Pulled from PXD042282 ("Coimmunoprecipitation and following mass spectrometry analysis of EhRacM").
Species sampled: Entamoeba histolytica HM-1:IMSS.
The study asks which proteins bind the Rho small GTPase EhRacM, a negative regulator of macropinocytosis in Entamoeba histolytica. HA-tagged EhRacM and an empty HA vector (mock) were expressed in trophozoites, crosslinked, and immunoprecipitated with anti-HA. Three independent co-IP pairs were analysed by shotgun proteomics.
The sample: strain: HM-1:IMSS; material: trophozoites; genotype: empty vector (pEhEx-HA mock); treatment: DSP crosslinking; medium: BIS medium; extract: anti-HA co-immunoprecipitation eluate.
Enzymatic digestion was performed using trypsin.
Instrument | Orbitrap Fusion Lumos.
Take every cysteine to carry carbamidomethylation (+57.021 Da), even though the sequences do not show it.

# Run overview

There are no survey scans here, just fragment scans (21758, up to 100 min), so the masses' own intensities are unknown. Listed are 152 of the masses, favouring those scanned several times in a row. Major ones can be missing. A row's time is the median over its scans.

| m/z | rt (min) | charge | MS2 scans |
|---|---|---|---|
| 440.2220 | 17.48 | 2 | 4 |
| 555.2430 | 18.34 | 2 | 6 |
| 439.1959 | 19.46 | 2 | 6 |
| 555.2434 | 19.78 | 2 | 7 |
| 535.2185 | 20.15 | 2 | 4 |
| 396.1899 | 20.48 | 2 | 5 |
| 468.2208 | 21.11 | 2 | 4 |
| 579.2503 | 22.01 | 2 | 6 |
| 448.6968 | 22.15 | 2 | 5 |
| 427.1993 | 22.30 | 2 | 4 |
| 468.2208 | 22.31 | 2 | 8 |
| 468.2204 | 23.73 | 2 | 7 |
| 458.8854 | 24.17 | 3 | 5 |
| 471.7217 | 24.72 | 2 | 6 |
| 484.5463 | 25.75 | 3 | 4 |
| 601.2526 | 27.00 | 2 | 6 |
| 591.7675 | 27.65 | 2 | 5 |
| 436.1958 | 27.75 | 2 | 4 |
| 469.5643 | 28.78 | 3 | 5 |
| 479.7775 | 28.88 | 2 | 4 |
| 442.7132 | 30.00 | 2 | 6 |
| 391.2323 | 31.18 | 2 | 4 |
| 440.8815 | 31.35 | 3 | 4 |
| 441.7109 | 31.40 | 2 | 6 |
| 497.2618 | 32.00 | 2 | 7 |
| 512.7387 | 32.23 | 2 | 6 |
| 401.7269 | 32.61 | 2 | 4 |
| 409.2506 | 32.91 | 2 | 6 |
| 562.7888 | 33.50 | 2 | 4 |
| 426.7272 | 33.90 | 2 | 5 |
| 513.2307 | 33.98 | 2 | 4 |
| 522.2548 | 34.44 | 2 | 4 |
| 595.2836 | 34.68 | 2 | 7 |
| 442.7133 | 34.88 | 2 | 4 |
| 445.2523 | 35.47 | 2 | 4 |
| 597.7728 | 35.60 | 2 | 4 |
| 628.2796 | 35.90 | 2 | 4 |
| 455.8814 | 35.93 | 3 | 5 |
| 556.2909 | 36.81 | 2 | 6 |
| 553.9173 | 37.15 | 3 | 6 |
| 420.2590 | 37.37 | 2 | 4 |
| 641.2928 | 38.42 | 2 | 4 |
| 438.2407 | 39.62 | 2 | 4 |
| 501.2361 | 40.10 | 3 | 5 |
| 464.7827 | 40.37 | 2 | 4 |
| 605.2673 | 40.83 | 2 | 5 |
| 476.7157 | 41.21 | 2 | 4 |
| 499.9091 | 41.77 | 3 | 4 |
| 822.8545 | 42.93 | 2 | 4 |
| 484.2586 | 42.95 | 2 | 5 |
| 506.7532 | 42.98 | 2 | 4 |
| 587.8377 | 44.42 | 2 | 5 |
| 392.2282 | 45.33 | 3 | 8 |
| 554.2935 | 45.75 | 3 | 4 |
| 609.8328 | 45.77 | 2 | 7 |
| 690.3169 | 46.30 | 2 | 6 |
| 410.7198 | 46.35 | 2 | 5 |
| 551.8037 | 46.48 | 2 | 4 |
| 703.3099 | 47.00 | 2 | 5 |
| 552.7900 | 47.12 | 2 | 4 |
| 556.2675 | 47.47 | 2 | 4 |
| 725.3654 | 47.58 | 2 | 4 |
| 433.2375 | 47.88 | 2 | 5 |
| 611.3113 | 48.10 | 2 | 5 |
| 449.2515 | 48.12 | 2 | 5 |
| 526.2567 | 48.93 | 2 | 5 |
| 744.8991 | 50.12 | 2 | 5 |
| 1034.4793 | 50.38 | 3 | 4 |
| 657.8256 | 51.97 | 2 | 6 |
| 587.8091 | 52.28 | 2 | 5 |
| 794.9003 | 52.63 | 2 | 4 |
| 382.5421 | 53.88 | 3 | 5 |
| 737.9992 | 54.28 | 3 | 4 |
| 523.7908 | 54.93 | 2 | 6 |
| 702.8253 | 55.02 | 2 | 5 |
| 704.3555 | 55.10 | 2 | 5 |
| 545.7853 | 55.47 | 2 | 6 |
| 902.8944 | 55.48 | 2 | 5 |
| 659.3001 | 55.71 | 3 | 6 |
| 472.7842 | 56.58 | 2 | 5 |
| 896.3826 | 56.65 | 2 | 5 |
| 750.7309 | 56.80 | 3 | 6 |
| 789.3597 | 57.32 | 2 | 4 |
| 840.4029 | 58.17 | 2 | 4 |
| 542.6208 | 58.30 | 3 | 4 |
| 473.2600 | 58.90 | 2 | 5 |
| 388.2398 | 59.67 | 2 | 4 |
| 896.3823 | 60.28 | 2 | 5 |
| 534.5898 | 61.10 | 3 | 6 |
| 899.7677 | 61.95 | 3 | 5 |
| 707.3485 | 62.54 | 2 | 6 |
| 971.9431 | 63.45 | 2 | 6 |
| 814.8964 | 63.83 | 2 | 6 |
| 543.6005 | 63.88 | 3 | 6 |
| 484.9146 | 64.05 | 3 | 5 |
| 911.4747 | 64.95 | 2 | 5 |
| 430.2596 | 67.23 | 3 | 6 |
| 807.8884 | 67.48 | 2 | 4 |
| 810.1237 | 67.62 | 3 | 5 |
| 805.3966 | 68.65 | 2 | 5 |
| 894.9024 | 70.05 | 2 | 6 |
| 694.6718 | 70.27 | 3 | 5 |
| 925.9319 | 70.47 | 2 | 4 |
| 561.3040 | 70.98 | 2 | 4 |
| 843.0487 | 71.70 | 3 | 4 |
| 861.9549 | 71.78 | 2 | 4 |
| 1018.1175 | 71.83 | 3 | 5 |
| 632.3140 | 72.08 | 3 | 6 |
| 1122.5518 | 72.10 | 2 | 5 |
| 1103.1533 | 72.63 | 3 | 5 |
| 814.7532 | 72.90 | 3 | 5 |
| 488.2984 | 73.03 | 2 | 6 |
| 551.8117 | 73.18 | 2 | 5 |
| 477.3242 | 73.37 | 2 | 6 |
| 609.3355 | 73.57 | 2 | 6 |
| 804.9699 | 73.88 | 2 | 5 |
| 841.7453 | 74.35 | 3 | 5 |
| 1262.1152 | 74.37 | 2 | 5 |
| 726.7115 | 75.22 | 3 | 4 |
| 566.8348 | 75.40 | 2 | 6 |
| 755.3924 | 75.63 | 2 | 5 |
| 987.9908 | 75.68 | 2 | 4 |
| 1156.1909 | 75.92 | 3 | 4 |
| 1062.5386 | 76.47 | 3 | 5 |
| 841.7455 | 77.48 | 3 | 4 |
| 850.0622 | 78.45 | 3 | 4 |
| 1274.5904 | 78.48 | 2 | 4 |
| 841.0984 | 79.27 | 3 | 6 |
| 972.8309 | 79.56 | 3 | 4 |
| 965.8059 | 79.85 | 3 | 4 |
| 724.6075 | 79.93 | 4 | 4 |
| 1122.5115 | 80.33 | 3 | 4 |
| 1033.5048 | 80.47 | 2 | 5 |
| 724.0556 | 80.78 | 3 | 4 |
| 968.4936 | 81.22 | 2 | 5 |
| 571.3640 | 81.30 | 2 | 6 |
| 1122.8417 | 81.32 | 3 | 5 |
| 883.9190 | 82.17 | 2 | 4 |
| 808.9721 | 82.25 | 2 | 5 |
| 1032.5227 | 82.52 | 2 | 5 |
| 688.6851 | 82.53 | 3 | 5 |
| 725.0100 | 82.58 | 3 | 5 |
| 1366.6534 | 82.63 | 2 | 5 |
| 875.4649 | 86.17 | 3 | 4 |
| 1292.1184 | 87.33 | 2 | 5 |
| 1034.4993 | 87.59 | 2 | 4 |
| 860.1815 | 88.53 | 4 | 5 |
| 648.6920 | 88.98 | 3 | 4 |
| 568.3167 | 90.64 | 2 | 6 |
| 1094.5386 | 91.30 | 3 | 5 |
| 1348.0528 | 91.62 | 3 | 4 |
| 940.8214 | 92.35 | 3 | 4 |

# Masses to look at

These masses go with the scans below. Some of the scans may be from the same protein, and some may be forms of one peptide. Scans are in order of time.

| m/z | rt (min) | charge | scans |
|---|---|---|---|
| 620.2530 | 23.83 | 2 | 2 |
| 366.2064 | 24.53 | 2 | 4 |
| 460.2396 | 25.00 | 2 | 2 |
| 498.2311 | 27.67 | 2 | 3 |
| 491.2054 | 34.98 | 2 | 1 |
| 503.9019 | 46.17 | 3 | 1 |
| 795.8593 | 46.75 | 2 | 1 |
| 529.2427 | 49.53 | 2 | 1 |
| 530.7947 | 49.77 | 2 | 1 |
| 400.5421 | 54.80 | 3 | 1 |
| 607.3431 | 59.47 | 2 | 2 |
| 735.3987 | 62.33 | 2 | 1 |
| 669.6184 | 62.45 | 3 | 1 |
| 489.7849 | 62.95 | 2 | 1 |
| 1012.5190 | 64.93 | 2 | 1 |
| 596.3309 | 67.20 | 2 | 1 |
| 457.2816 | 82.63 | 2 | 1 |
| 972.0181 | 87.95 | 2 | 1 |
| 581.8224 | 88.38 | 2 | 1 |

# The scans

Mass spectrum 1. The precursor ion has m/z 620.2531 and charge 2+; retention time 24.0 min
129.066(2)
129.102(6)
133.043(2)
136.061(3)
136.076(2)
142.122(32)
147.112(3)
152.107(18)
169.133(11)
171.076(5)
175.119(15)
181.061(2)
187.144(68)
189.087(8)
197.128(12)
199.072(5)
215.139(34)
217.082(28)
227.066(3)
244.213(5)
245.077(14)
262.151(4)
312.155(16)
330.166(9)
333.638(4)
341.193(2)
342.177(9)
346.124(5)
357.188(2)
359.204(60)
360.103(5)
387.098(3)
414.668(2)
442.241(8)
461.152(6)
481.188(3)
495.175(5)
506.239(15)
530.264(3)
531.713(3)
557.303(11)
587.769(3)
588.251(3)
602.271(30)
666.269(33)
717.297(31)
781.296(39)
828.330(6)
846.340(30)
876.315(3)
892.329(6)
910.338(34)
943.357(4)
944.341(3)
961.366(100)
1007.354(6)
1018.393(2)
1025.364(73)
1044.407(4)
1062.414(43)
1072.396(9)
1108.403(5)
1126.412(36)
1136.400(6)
Fragment annotation: 175.12 y1 +R, 262.15 y2 +S, 359.20 y3 +P, 506.24 y4 +M(ox), 666.27 y5 +C, 333.64 y5++, 781.30 y6 +D, 910.34 y7 +E, 1025.36 y8 +D, 1126.41 y9 +T, 215.14 b2 +LT, 330.17 b3 +D, 341.19 y3-H2O, 342.18 y3-NH3, 442.24 y4-CH4SO, 602.27 y5-CH4SO, 717.30 y6-CH4SO, 846.34 y7-CH4SO, 892.33 y7-H2O, 961.37 y8-CH4SO, 1007.35 y8-H2O, 1062.41 y9-CH4SO, 1108.40 y9-H2O, 197.13 b2-H2O, 312.16 b3-H2O, 187.14 a2, 588.25 precursor-CH4SO++, 189.09 internal TD-CO, 199.07 internal TD-H2O, 217.08 internal TD, 227.07 internal DE-H2O, 245.08 internal DE, 346.12 internal TDE, 360.10 internal DED, 461.15 internal TDED, 133.04 C(cam) immonium
Top hit: LTDEDCM(ox)PSR
How sure: 99%
Source protein: 3-ketoacyl-CoA synthase (EHI_158240, C4M2E3)

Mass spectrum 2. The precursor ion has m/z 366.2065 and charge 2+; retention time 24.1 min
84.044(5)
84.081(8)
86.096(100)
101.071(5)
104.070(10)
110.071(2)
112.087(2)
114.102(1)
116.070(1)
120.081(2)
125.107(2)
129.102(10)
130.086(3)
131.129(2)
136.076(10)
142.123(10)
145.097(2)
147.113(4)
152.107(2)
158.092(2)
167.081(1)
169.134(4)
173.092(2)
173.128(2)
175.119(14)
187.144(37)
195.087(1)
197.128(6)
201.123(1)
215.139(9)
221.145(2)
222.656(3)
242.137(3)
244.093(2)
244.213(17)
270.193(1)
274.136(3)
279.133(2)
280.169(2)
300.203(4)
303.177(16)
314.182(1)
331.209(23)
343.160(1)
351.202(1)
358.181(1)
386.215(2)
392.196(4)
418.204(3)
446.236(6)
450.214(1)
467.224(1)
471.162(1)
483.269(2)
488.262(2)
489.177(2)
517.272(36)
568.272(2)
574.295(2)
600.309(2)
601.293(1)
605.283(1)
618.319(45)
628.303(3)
Fragment annotation: 175.12 y1 +R, 331.21 y3 +GV, 446.24 y4 +D, 517.27 y5 +A, 618.32 y6 +T, 215.14 b2 +IT, 158.09 y1-NH3, 314.18 y3-NH3, 600.31 y6-H2O, 601.29 y6-NH3, 197.13 b2-H2O, 187.14 a2, 145.10 internal TA-CO, 173.09 internal TA, 244.09 internal ADG, 343.16 internal ADGV, 86.10 L/I immonium, 112.09 R-NH3 immonium
Top hit: ITADGVR
How sure: 99%
Source protein: 3-ketoacyl-CoA synthase (EHI_158240, C4M2E3)

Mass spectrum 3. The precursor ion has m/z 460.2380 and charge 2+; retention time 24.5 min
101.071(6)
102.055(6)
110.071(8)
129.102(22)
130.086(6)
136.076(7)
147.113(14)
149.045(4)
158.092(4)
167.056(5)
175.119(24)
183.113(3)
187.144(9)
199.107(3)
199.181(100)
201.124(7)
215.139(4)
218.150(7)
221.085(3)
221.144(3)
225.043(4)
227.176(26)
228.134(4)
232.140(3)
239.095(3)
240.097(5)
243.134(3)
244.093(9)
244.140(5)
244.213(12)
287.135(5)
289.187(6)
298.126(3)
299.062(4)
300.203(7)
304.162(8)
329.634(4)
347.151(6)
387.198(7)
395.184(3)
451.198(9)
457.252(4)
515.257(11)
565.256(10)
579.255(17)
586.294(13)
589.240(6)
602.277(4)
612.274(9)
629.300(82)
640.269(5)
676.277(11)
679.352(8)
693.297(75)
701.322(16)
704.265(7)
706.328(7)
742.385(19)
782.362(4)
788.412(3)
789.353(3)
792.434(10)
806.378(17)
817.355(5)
Fragment annotation: 175.12 y1 +R, 304.16 y2 +E, 451.20 y3 +M(ox), 579.26 y4 +Q, 693.30 y5 +N, 347.15 y5++, 806.38 y6 +L, 227.18 b2 +LL, 158.09 y1-NH3, 287.14 y2-NH3, 387.20 y3-CH4SO, 515.26 y4-CH4SO, 629.30 y5-CH4SO, 676.28 y5-NH3, 742.39 y6-CH4SO, 789.35 y6-NH3, 395.18 y6-NH3++, 199.18 a2, 228.13 internal LN, 101.07 Q immonium, 102.06 E immonium
Top hit: LLNQM(ox)ER
How sure: 99%
Source protein: DOP1 N-terminal domain-containing protein (EHI_179920, C4M643)

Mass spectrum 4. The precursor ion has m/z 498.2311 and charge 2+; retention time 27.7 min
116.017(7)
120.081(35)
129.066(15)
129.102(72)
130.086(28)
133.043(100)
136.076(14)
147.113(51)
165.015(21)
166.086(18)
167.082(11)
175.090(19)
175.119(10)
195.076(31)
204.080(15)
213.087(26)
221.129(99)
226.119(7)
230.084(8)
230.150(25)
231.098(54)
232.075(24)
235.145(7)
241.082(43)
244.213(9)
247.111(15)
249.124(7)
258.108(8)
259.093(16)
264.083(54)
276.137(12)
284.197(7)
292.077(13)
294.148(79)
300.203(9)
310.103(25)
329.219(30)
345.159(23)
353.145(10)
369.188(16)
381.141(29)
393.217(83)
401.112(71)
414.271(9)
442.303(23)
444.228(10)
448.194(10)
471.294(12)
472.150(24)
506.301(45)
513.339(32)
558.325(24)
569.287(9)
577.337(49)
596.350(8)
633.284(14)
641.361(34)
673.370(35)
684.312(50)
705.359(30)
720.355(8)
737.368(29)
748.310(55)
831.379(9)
Fragment annotation: 147.11 y1 +K, 294.15 y2 +M(ox), 393.22 y3 +V, 506.30 y4 +I, 577.34 y5 +A, 737.37 y6 +C, 369.19 y6++, 259.09 b2 +EE, 129.10 y1-H2O, 130.09 y1-NH3, 230.15 y2-CH4SO, 276.14 y2-H2O, 329.22 y3-CH4SO, 442.30 y4-CH4SO, 513.34 y5-CH4SO, 673.37 y6-CH4SO, 241.08 b2-H2O, 401.11 b3-H2O, 472.15 b4-H2O, 231.10 a2, 284.20 internal AIV, 345.16 internal CAI, 444.23 internal CAIV, 133.04 C(cam) immonium
Top hit: EECAIVM(ox)K
How sure: 99%
Source protein: 3-ketoacyl-CoA synthase (EHI_158240, C4M2E3)

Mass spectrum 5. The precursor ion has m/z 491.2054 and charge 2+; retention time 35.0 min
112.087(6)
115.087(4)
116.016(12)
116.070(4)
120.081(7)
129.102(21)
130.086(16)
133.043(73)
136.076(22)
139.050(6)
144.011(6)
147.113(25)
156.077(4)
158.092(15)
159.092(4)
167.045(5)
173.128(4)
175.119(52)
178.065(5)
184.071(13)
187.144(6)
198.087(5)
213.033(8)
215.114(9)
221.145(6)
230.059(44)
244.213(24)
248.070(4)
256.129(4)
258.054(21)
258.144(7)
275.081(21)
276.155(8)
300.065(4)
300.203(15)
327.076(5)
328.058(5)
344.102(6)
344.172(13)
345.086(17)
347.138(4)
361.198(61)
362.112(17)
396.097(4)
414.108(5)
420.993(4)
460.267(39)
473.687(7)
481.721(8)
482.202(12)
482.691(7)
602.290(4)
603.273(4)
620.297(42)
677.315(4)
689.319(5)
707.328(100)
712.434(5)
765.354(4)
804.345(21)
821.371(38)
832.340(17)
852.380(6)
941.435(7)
Fragment annotation: 175.12 y1 +R, 361.20 y2 +W, 460.27 y3 +V, 620.30 y4 +C, 707.33 y5 +S, 821.37 y6 +N, 275.08 b2 +CN, 362.11 b3 +S, 158.09 y1-NH3, 344.17 y2-NH3, 602.29 y4-H2O, 603.27 y4-NH3, 689.32 y5-H2O, 804.35 y6-NH3, 258.05 b2-NH3, 344.10 b3-H2O, 345.09 b3-NH3, 133.04 a1, 482.20 precursor-H2O++, 482.69 precursor-NH3++, 230.06 internal SC-H2O, 248.07 internal SC, 347.14 internal SCV, 112.09 R-NH3 immonium, 159.09 W immonium
Top hit: CNSCVWR
How sure: 99%
Source protein: 3-ketoacyl-CoA synthase (EHI_158240, C4M2E3)

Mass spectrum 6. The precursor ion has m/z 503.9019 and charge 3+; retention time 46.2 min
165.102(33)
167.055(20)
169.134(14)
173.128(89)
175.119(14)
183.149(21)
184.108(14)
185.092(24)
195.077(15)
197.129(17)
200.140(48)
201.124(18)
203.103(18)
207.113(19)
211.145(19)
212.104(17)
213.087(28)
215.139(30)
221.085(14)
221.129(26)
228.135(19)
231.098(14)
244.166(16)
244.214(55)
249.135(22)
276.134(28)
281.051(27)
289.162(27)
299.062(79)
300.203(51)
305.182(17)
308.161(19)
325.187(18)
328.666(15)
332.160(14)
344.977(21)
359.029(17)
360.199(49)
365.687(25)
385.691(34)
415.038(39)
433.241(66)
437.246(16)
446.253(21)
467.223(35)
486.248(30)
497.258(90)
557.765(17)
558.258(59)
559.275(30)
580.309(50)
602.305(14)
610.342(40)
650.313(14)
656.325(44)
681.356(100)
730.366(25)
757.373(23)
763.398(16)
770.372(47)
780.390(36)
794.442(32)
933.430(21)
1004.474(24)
Fragment annotation: 175.12 y1 +R, 289.16 y3 +GG, 360.20 y4 +A, 497.26 y5 +H, 249.14 y5++, 610.34 y6 +I, 770.37 y7 +C, 385.69 y7++, 933.43 y8 +Y, 467.22 y8++, 1004.47 y9 +A, 231.10 b2 +ET, 558.26 y10-NH3++, 213.09 b2-H2O, 203.10 a2
Top hit: ETFQAYCIHAGGR
How sure: 99%
Source protein: 3-ketoacyl-CoA synthase (EHI_158240, C4M2E3)

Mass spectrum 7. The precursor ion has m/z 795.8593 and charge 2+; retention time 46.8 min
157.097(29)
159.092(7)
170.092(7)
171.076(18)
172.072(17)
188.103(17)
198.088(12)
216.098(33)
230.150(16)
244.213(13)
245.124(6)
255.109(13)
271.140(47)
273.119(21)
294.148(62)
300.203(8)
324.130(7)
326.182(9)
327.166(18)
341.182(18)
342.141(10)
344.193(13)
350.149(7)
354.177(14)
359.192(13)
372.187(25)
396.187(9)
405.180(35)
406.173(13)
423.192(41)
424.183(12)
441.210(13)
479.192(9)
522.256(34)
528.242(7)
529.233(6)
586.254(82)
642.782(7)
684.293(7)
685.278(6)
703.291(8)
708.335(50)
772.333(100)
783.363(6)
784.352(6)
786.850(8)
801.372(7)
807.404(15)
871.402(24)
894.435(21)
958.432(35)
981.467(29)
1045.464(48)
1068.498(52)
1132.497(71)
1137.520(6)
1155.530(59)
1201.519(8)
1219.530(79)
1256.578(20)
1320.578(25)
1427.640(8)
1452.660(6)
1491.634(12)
Fragment annotation: 294.15 y2 +M(ox)K, 423.19 y3 +E, 586.25 y4 +Y, 772.33 y5 +W, 871.40 y6 +V, 958.43 y7 +S, 1045.46 y8 +S, 1132.50 y9 +S, 1219.53 y10 +S, 1320.58 y11 +T, 1491.63 y13 +GN, 157.10 b2 +VG, 271.14 b3 +N, 372.19 b4 +T, 230.15 y2-CH4SO, 359.19 y3-CH4SO, 405.18 y3-H2O, 522.26 y4-CH4SO, 708.34 y5-CH4SO, 807.40 y6-CH4SO, 894.44 y7-CH4SO, 981.47 y8-CH4SO, 1068.50 y9-CH4SO, 1155.53 y10-CH4SO, 1201.52 y10-H2O, 1256.58 y11-CH4SO, 1427.64 y13-CH4SO, 354.18 b4-H2O, 441.21 b5-H2O, 528.24 b6-H2O, 703.29 b8-NH3, 801.37 b9-H2O, 344.19 a4, 786.85 precursor-H2O++, 172.07 internal GN, 188.10 internal NT-CO, 198.09 internal NT-H2O, 216.10 internal NT, 255.11 internal GNT-H2O, 273.12 internal GNT, 350.15 internal WY, 479.19 internal WYE, 159.09 W immonium
Top hit: VGNTSSSSVWYEM(ox)K
How sure: 99%
Source protein: 3-ketoacyl-CoA synthase (EHI_158240, C4M2E3)

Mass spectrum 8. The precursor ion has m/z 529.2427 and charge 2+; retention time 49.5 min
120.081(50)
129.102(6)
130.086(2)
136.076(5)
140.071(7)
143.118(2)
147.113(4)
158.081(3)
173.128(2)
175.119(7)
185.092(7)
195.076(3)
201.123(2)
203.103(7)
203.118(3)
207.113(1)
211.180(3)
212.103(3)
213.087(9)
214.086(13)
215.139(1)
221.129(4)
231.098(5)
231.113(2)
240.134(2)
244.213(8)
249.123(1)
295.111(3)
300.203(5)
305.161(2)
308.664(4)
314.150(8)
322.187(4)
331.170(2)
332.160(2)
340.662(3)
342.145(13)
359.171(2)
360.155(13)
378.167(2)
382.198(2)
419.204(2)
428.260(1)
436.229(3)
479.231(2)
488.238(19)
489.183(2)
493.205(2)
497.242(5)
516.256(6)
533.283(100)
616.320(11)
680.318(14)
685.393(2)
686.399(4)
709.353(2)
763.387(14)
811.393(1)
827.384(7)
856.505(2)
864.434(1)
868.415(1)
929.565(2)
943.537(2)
Fragment annotation: 175.12 y1 +R, 322.19 y2 +F, 436.23 y3 +N, 533.28 y4 +P, 680.32 y5 +M(ox), 340.66 y5++, 827.38 y6 +F, 231.10 b2 +ET, 378.17 b3 +F, 305.16 y2-NH3, 419.20 y3-NH3, 516.26 y4-NH3, 616.32 y5-CH4SO, 308.66 y5-CH4SO++, 763.39 y6-CH4SO, 864.43 y7-CH4SO, 213.09 b2-H2O, 360.16 b3-H2O, 203.10 a2, 497.24 precursor-CH4SO++, 212.10 internal PN, 221.13 internal TF-CO, 231.11 internal TF-H2O, 249.12 internal TF, 295.11 internal FM(ox), 359.17 internal PNF, 120.08 F immonium
Top hit: ETFM(ox)PNFR
How sure: 99%
Source protein: 3-ketoacyl-CoA synthase (EHI_158240, C4M2E3)

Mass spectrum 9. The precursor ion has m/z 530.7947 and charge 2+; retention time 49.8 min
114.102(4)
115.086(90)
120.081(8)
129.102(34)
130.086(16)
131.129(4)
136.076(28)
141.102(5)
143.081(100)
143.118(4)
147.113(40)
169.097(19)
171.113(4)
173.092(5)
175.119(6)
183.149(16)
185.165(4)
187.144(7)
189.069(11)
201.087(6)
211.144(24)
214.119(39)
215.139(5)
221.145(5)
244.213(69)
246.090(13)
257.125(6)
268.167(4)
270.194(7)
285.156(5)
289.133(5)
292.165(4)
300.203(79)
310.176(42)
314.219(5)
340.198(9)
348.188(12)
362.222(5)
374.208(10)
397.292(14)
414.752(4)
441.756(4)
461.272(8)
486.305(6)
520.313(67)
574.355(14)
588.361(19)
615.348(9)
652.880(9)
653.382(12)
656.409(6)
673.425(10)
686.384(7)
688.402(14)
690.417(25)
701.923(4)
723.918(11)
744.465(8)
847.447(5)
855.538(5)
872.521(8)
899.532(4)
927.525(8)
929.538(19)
Fragment annotation: 147.11 y1 +K, 348.19 y3 +SN, 461.27 y4 +L, 574.36 y5 +L, 673.43 y6 +V, 744.47 y7 +A, 872.52 y9 +GA, 929.54 y10 +G, 189.07 b2 +MG, 246.09 b3 +G, 129.10 y1-H2O, 130.09 y1-NH3
Top hit: MGGAAVLLSNK
How sure: 99%
Source protein: 3-ketoacyl-CoA synthase (EHI_158240, C4M2E3)

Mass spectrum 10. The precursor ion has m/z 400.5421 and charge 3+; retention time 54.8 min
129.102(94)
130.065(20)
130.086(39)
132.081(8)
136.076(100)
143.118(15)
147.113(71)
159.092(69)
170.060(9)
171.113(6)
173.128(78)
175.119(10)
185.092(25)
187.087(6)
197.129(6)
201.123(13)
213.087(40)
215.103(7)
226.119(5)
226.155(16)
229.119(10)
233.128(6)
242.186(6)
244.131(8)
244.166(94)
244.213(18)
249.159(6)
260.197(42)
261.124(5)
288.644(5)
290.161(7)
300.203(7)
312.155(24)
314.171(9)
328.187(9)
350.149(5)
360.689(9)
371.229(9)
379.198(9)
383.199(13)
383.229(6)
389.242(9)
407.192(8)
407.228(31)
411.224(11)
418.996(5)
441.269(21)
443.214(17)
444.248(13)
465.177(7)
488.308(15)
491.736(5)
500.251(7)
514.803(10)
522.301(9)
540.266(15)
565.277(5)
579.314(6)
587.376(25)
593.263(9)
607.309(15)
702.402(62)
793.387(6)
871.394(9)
Fragment annotation: 147.11 y1 +K, 244.17 y2 +P, 407.23 y3 +Y, 871.39 y6 +DYW, 500.25 y7++ +K, 201.12 b2 +SL, 444.25 b4 +KD, 607.31 b5 +Y, 793.39 b6 +W, 129.10 y1-H2O, 130.09 y1-NH3, 226.16 y2-H2O, 288.64 y4-NH3++, 491.74 y7-NH3++, 173.13 a2, 579.31 a5, 233.13 internal YP-CO, 242.19 internal LK, 244.13 internal KD, 261.12 internal YP, 350.15 internal YW, 407.19 internal KDY, 465.18 internal DYW, 136.08 Y immonium, 159.09 W immonium
Top hit: SLKDYWYPK
How sure: 99%
Source protein: 3-ketoacyl-CoA synthase (EHI_158240, C4M2E3)

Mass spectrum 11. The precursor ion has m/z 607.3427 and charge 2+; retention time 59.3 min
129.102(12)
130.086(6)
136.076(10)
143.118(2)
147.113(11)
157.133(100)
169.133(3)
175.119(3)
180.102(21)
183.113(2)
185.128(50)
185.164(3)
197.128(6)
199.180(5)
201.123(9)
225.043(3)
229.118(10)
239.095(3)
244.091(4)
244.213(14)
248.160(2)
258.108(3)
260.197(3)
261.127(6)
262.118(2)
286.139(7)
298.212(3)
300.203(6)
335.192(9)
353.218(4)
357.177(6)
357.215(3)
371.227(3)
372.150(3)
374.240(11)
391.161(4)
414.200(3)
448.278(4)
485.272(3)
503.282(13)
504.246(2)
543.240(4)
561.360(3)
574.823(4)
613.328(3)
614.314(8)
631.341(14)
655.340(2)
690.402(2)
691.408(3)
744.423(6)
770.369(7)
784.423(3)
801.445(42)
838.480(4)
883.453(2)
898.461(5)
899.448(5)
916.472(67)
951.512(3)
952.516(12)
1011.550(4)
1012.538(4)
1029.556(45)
Fragment annotation: 147.11 y1 +K, 260.20 y2 +L, 374.24 y3 +N, 503.28 y4 +E, 631.34 y5 +Q, 744.42 y6 +L, 801.45 y7 +G, 916.47 y8 +D, 1029.56 y9 +I, 185.13 b2 +AI, 298.21 b3 +I, 129.10 y1-H2O, 130.09 y1-NH3, 357.22 y3-NH3, 485.27 y4-H2O, 613.33 y5-H2O, 614.31 y5-NH3, 784.42 y7-NH3, 898.46 y8-H2O, 899.45 y8-NH3, 1011.55 y9-H2O, 1012.54 y9-NH3, 157.13 a2, 201.12 internal ID-CO, 229.12 internal ID, 244.09 internal EN, 258.11 internal QE, 286.14 internal IDG, 357.18 internal ENL, 372.15 internal QEN, 414.20 internal DGLQ
Top hit: AIIDGLQENLK
How sure: 99%
Source protein: 3-ketoacyl-CoA synthase (EHI_158240, C4M2E3)
Likely interfering peptide: LM(ox)NFEIISTK/2 at m/z 606.32, with 248.16 y2, 261.13 b2, 335.19 y3, 448.28 y4, 561.36 y5, 690.40 y6, 951.51 y8

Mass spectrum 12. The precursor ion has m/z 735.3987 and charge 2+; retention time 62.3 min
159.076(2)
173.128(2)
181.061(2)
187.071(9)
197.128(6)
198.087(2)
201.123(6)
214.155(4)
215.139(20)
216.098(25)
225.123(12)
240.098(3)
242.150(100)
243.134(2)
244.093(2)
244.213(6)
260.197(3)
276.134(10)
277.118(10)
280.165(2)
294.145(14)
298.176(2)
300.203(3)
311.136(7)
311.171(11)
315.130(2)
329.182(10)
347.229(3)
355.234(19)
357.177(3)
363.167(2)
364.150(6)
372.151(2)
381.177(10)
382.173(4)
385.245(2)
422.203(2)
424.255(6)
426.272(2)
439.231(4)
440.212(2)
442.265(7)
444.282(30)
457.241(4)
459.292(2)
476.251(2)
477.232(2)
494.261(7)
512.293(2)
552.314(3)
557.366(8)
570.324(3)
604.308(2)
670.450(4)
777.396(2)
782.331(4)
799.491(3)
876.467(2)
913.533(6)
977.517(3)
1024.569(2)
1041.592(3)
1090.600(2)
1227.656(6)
Fragment annotation: 260.20 y2 +LK, 347.23 y3 +S, 444.28 y4 +P, 557.37 y5 +L, 670.45 y6 +I, 799.49 y7 +E, 913.53 y8 +N, 1041.59 y9 +Q, 1227.66 y11 +GE, 243.13 b2 +EI, 426.27 y4-H2O, 1024.57 y9-NH3, 512.29 y9-H2O++, 225.12 b2-H2O, 782.33 b7-H2O, 215.14 a2, 280.17 internal LPS-H2O, 298.18 internal LPS, 315.13 internal GEQ, 357.18 internal NEI, 372.15 internal EQN
Top hit: EIGEQNEILPSLK
How sure: 99%
Source protein: 3-ketoacyl-CoA synthase (EHI_158240, C4M2E3)

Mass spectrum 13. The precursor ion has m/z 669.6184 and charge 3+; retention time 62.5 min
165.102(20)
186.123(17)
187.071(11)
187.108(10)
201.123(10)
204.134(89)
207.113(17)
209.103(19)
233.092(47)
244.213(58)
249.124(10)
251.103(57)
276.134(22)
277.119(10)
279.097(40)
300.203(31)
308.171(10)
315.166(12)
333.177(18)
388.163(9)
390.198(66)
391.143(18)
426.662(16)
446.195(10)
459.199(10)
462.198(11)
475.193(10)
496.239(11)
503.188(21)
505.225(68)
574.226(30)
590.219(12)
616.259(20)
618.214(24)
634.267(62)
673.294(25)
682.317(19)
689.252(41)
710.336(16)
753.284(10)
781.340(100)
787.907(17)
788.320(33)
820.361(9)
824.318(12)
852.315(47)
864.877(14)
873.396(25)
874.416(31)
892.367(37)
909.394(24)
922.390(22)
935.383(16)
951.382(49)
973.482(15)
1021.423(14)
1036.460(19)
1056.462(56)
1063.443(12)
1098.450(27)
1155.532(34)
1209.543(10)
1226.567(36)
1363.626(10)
Fragment annotation: 204.13 y2 +GK, 333.18 y3 +E, 390.20 y4 +G, 505.23 y5 +D, 634.27 y6 +E, 781.34 y7 +F, 909.39 y8 +Q, 1056.46 y9 +F, 1155.53 y10 +V, 1226.57 y11 +A, 1363.63 y12 +H, 682.32 y12++, 864.88 y15++ +DSY, 922.39 y16++ +D, 279.10 b2 +YD, 391.14 b6++, 852.32 b7 +A, 426.66 b7++, 951.38 b8 +V, 1098.45 b9 +F, 187.11 y2-NH3, 315.17 y3-H2O, 616.26 y6-H2O, 892.37 y8-NH3, 446.20 y8-H2O++, 1209.54 y11-NH3, 251.10 a2, 824.32 a7, 187.07 internal GE, 209.10 internal HA, 249.12 internal FE-CO, 276.13 internal FQ, 277.12 internal FE, 308.17 internal HAV, 388.16 internal SYH, 459.20 internal SYHA, 503.19 internal DSYH
Top hit: YDDSYHAVFQFEDGEGK
How sure: 99%
Source protein: 3-ketoacyl-CoA synthase (EHI_158240, C4M2E3)
Likely interfering peptide: KGEETVTEVYYDVYADK/3 at m/z 670.32, with 186.12 b2, 496.24 y4, 710.34 y6, 873.40 y7, 874.42 b8, 973.48 b9, 1036.46 y8

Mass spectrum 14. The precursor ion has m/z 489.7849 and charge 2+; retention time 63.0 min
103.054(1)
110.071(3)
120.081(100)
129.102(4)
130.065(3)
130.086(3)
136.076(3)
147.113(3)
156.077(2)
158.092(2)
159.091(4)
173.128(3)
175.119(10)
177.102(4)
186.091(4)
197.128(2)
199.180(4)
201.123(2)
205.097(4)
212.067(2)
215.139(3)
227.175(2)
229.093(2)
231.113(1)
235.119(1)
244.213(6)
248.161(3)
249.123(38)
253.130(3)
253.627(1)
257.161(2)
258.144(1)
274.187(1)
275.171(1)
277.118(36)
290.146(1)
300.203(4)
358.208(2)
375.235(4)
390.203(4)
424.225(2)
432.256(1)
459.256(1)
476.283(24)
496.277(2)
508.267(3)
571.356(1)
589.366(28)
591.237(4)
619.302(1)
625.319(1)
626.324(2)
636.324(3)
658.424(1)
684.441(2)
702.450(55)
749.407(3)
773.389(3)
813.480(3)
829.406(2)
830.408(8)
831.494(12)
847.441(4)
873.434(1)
Fragment annotation: 175.12 y1 +R, 274.19 y2 +V, 375.24 y3 +T, 476.28 y4 +T, 589.37 y5 +L, 702.45 y6 +L, 831.49 y7 +E, 277.12 b2 +FE, 390.20 b3 +L, 158.09 y1-NH3, 257.16 y2-NH3, 358.21 y3-NH3, 459.26 y4-NH3, 571.36 y5-H2O, 684.44 y6-H2O, 813.48 y7-H2O, 249.12 a2, 173.13 internal TV-CO, 197.13 internal LT-H2O, 199.18 internal LL-CO, 201.12 internal TV, 215.14 internal LT, 227.18 internal LL, 120.08 F immonium
Top hit: FELLTTVR
How sure: 99%
Source protein: 3-ketoacyl-CoA synthase (EHI_158240, C4M2E3)

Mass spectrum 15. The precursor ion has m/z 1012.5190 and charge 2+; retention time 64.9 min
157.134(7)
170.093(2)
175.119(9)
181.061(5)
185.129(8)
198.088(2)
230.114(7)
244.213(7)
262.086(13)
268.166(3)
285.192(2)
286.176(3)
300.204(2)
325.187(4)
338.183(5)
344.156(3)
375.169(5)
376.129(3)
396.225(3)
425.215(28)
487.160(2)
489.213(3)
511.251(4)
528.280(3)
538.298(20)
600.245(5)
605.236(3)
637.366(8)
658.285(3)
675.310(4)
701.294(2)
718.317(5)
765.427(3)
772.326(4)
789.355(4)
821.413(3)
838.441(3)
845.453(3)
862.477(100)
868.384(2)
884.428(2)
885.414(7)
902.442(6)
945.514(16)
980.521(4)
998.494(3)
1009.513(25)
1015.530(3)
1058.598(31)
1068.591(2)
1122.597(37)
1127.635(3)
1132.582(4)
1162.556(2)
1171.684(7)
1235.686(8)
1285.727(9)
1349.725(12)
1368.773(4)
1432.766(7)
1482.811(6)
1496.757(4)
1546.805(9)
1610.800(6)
Fragment annotation: 175.12 y1 +R, 338.18 y2 +Y, 425.22 y3 +S, 538.30 y4 +I, 637.37 y5 +V, 765.43 y6 +Q, 862.48 y7 +P, 1009.51 y8 +M(ox), 1122.60 y9 +L, 1235.69 y10 +I, 1349.73 y11 +N, 1496.76 y12 +M(ox), 1610.80 y13 +N, 185.13 b2 +AL, 286.18 b3 +T, 528.28 b5 +QN, 675.31 b6 +M(ox), 789.36 b7 +N, 902.44 b8 +I, 1015.53 b9 +L, 1162.56 b10 +M(ox), 845.45 y7-NH3, 945.51 y8-CH4SO, 1058.60 y9-CH4SO, 1171.68 y10-CH4SO, 1285.73 y11-CH4SO, 1432.77 y12-CH4SO, 1546.81 y13-CH4SO, 268.17 b3-H2O, 396.23 b4-H2O, 511.25 b5-NH3, 658.29 b6-NH3, 772.33 b7-NH3, 838.44 b8-CH4SO, 884.43 b8-H2O, 885.41 b8-NH3, 998.49 b9-NH3, 157.13 a2, 980.52 precursor-CH4SO++, 230.11 internal TQ, 262.09 internal NM(ox), 325.19 internal PQV, 344.16 internal TQN, 375.17 internal M(ox)NI, 376.13 internal NM(ox)N, 489.21 internal NM(ox)NI
Top hit: ALTQNM(ox)NILM(ox)PQVISYR
How sure: 99%
Source protein: 3-ketoacyl-CoA synthase (EHI_158240, C4M2E3)

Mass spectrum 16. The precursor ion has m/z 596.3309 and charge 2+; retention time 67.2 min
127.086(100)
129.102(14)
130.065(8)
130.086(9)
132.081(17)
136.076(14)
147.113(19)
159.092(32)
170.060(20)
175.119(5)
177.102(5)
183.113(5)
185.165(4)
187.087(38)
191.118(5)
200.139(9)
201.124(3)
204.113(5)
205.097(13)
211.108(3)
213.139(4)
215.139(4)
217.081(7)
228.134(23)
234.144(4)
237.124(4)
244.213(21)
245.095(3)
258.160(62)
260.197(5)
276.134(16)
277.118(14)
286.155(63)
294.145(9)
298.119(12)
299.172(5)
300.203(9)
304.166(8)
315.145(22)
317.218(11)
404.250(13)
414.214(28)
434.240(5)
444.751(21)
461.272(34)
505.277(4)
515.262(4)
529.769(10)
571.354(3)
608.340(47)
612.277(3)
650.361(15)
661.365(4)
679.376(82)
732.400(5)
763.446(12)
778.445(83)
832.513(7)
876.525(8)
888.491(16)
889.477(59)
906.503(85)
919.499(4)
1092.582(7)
Fragment annotation: 147.11 y1 +K, 260.20 y2 +L, 317.22 y3 +G, 404.25 y4 +S, 461.27 y5 +G, 608.34 y6 +F, 679.38 y7 +A, 778.45 y8 +V, 906.50 y9 +Q, 1092.58 y10 +W, 286.16 b2 +VW, 414.21 b3 +Q, 129.10 y1-H2O, 130.09 y1-NH3, 661.37 y7-H2O, 888.49 y9-H2O, 889.48 y9-NH3, 444.75 y9-H2O++, 258.16 a2, 177.10 internal FG-CO, 200.14 internal QV-CO, 205.10 internal FG, 228.13 internal QV, 276.13 internal AFG, 299.17 internal QVA, 315.15 internal WQ, 159.09 W immonium
Top hit: VWQVAFGSGLK
How sure: 99%
Source protein: 3-ketoacyl-CoA synthase (EHI_158240, C4M2E3)

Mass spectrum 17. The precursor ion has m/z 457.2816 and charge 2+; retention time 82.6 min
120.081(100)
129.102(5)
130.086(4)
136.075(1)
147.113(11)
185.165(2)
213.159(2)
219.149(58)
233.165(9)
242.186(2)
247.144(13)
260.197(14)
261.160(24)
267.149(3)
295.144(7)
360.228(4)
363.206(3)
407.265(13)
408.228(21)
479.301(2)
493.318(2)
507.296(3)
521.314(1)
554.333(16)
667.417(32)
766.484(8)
Fragment annotation: 147.11 y1 +K, 260.20 y2 +I, 407.27 y3 +F, 554.33 y4 +F, 667.42 y5 +I, 766.48 y6 +V, 247.14 b2 +FV, 360.23 b3 +I, 507.30 b4 +F, 129.10 y1-H2O, 130.09 y1-NH3, 242.19 y2-H2O, 219.15 a2, 479.30 a4, 185.17 internal VI-CO, 213.16 internal VI, 233.17 internal IF-CO, 261.16 internal IF, 267.15 internal FF-CO, 295.14 internal FF, 408.23 internal IFF, 521.31 internal IFFI, 120.08 F immonium
Top hit: FVIFFIK
How sure: 99%
Source protein: 3-ketoacyl-CoA synthase (EHI_158240, C4M2E3)

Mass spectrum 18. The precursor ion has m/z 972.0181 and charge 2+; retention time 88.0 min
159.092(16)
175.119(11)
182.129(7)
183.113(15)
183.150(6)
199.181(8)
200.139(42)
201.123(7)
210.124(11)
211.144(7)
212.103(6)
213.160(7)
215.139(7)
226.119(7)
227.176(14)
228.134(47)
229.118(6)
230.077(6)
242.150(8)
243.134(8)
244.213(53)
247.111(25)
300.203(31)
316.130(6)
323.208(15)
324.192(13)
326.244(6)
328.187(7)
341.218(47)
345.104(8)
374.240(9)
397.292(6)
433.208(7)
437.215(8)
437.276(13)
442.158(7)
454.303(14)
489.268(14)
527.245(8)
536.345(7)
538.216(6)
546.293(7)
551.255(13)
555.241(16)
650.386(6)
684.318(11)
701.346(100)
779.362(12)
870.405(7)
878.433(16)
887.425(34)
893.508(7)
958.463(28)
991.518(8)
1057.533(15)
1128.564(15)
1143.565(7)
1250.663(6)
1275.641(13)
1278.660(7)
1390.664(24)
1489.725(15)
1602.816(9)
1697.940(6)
Fragment annotation: 374.24 y3 +NLK, 489.27 y4 +D, 701.35 y6 +PD, 887.43 y7 +W, 958.46 y8 +A, 1057.53 y9 +V, 1128.56 y10 +A, 1275.64 y11 +F, 1390.66 y12 +D, 1489.73 y13 +V, 1602.82 y14 +L, 228.13 b2 +QV, 341.22 b3 +L, 454.30 b4 +L, 684.32 y6-NH3, 870.41 y7-NH3, 210.12 b2-H2O, 323.21 b3-H2O, 324.19 b3-NH3, 437.28 b4-NH3, 536.35 b5-NH3, 650.39 b6-H2O, 200.14 a2, 199.18 internal LL-CO, 213.16 internal VL, 227.18 internal LL, 230.08 internal DN, 242.15 internal AVA, 326.24 internal VLL, 328.19 internal LVD, 345.10 internal DDN, 433.21 internal VDFA, 442.16 internal PDDN, 555.24 internal PDDNL, 159.09 W immonium
Top hit: QVLLVDFAVAWPDDNLK
How sure: 99%
Source protein: 3-ketoacyl-CoA synthase (EHI_158240, C4M2E3)

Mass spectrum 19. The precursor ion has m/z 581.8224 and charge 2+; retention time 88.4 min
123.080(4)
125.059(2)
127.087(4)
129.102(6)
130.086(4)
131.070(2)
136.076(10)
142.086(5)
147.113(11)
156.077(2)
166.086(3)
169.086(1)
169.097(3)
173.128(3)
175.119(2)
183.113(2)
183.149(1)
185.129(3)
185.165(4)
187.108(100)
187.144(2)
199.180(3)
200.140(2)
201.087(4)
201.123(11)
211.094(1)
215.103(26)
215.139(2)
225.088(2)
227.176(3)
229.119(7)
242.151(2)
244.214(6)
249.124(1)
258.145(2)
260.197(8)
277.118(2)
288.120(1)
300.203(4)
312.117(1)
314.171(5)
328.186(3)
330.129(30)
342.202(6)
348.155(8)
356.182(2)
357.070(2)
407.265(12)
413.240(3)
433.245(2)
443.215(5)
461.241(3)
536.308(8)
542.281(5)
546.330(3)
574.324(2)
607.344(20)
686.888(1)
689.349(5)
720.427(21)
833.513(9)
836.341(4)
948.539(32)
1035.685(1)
Fragment annotation: 147.11 y1 +K, 260.20 y2 +L, 407.27 y3 +F, 536.31 y4 +E, 607.34 y5 +A, 720.43 y6 +L, 833.51 y7 +L, 948.54 y8 +D, 215.10 b2 +DV, 330.13 b3 +D, 443.22 b4 +L, 129.10 y1-H2O, 130.09 y1-NH3, 312.12 b3-H2O, 187.11 a2, 185.13 internal LA, 199.18 internal LL-CO, 201.09 internal AE, 201.12 internal DL-CO, 227.18 internal LL, 229.12 internal DL, 249.12 internal EF-CO, 277.12 internal EF, 314.17 internal LAE, 328.19 internal VDL, 342.20 internal DLL, 348.16 internal AEF, 413.24 internal DLLA, 461.24 internal LAEF
Top hit: DVDLLAEFLK
How sure: 99%
Source protein: DOP1 N-terminal domain-containing protein (EHI_179920, C4M643)

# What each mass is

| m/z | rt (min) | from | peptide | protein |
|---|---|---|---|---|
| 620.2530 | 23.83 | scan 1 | LTDEDCM(ox)PSR | 3-ketoacyl-CoA synthase (C4M2E3) |
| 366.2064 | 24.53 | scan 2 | ITADGVR | 3-ketoacyl-CoA synthase (C4M2E3) |
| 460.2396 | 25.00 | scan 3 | LLNQM(ox)ER | DOP1 N-terminal domain-containing protein (C4M643) |
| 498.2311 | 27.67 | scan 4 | EECAIVM(ox)K | 3-ketoacyl-CoA synthase (C4M2E3) |
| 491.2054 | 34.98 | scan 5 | CNSCVWR | 3-ketoacyl-CoA synthase (C4M2E3) |
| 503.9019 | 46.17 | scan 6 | ETFQAYCIHAGGR | 3-ketoacyl-CoA synthase (C4M2E3) |
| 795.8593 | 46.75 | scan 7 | VGNTSSSSVWYEM(ox)K | 3-ketoacyl-CoA synthase (C4M2E3) |
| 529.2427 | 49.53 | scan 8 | ETFM(ox)PNFR | 3-ketoacyl-CoA synthase (C4M2E3) |
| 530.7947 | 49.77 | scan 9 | MGGAAVLLSNK | 3-ketoacyl-CoA synthase (C4M2E3) |
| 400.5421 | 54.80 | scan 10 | SLKDYWYPK | 3-ketoacyl-CoA synthase (C4M2E3) |
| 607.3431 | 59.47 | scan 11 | AIIDGLQENLK | 3-ketoacyl-CoA synthase (C4M2E3) |
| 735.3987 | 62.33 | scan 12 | EIGEQNEILPSLK | 3-ketoacyl-CoA synthase (C4M2E3) |
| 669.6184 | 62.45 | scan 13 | YDDSYHAVFQFEDGEGK | 3-ketoacyl-CoA synthase (C4M2E3) |
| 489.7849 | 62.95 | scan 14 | FELLTTVR | 3-ketoacyl-CoA synthase (C4M2E3) |
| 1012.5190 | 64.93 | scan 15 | ALTQNM(ox)NILM(ox)PQVISYR | 3-ketoacyl-CoA synthase (C4M2E3) |
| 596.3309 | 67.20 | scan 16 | VWQVAFGSGLK | 3-ketoacyl-CoA synthase (C4M2E3) |
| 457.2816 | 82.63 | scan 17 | FVIFFIK | 3-ketoacyl-CoA synthase (C4M2E3) |
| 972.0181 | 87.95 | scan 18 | QVLLVDFAVAWPDDNLK | 3-ketoacyl-CoA synthase (C4M2E3) |
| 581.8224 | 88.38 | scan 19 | DVDLLAEFLK | DOP1 N-terminal domain-containing protein (C4M643) |

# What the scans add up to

- Scans 1, 2, 4, 5, 6, 7, 8, 9, 10, 11, 12, 13, 14, 15, 16, 17 and 18: 17 peptides of 3-ketoacyl-CoA synthase (EHI_158240, C4M2E3). These scans cover residues 10-31, 110-133, 183-190, 299-309, 318-325, 331-347, 363-379, 384-390, 400-441, 447-460 and 474-491 of its 495 residues.
- Scans 3 and 19: 2 peptides of DOP1 N-terminal domain-containing protein (EHI_179920, C4M643). These scans cover residues 33-39 and 382-391 of its 1656 residues.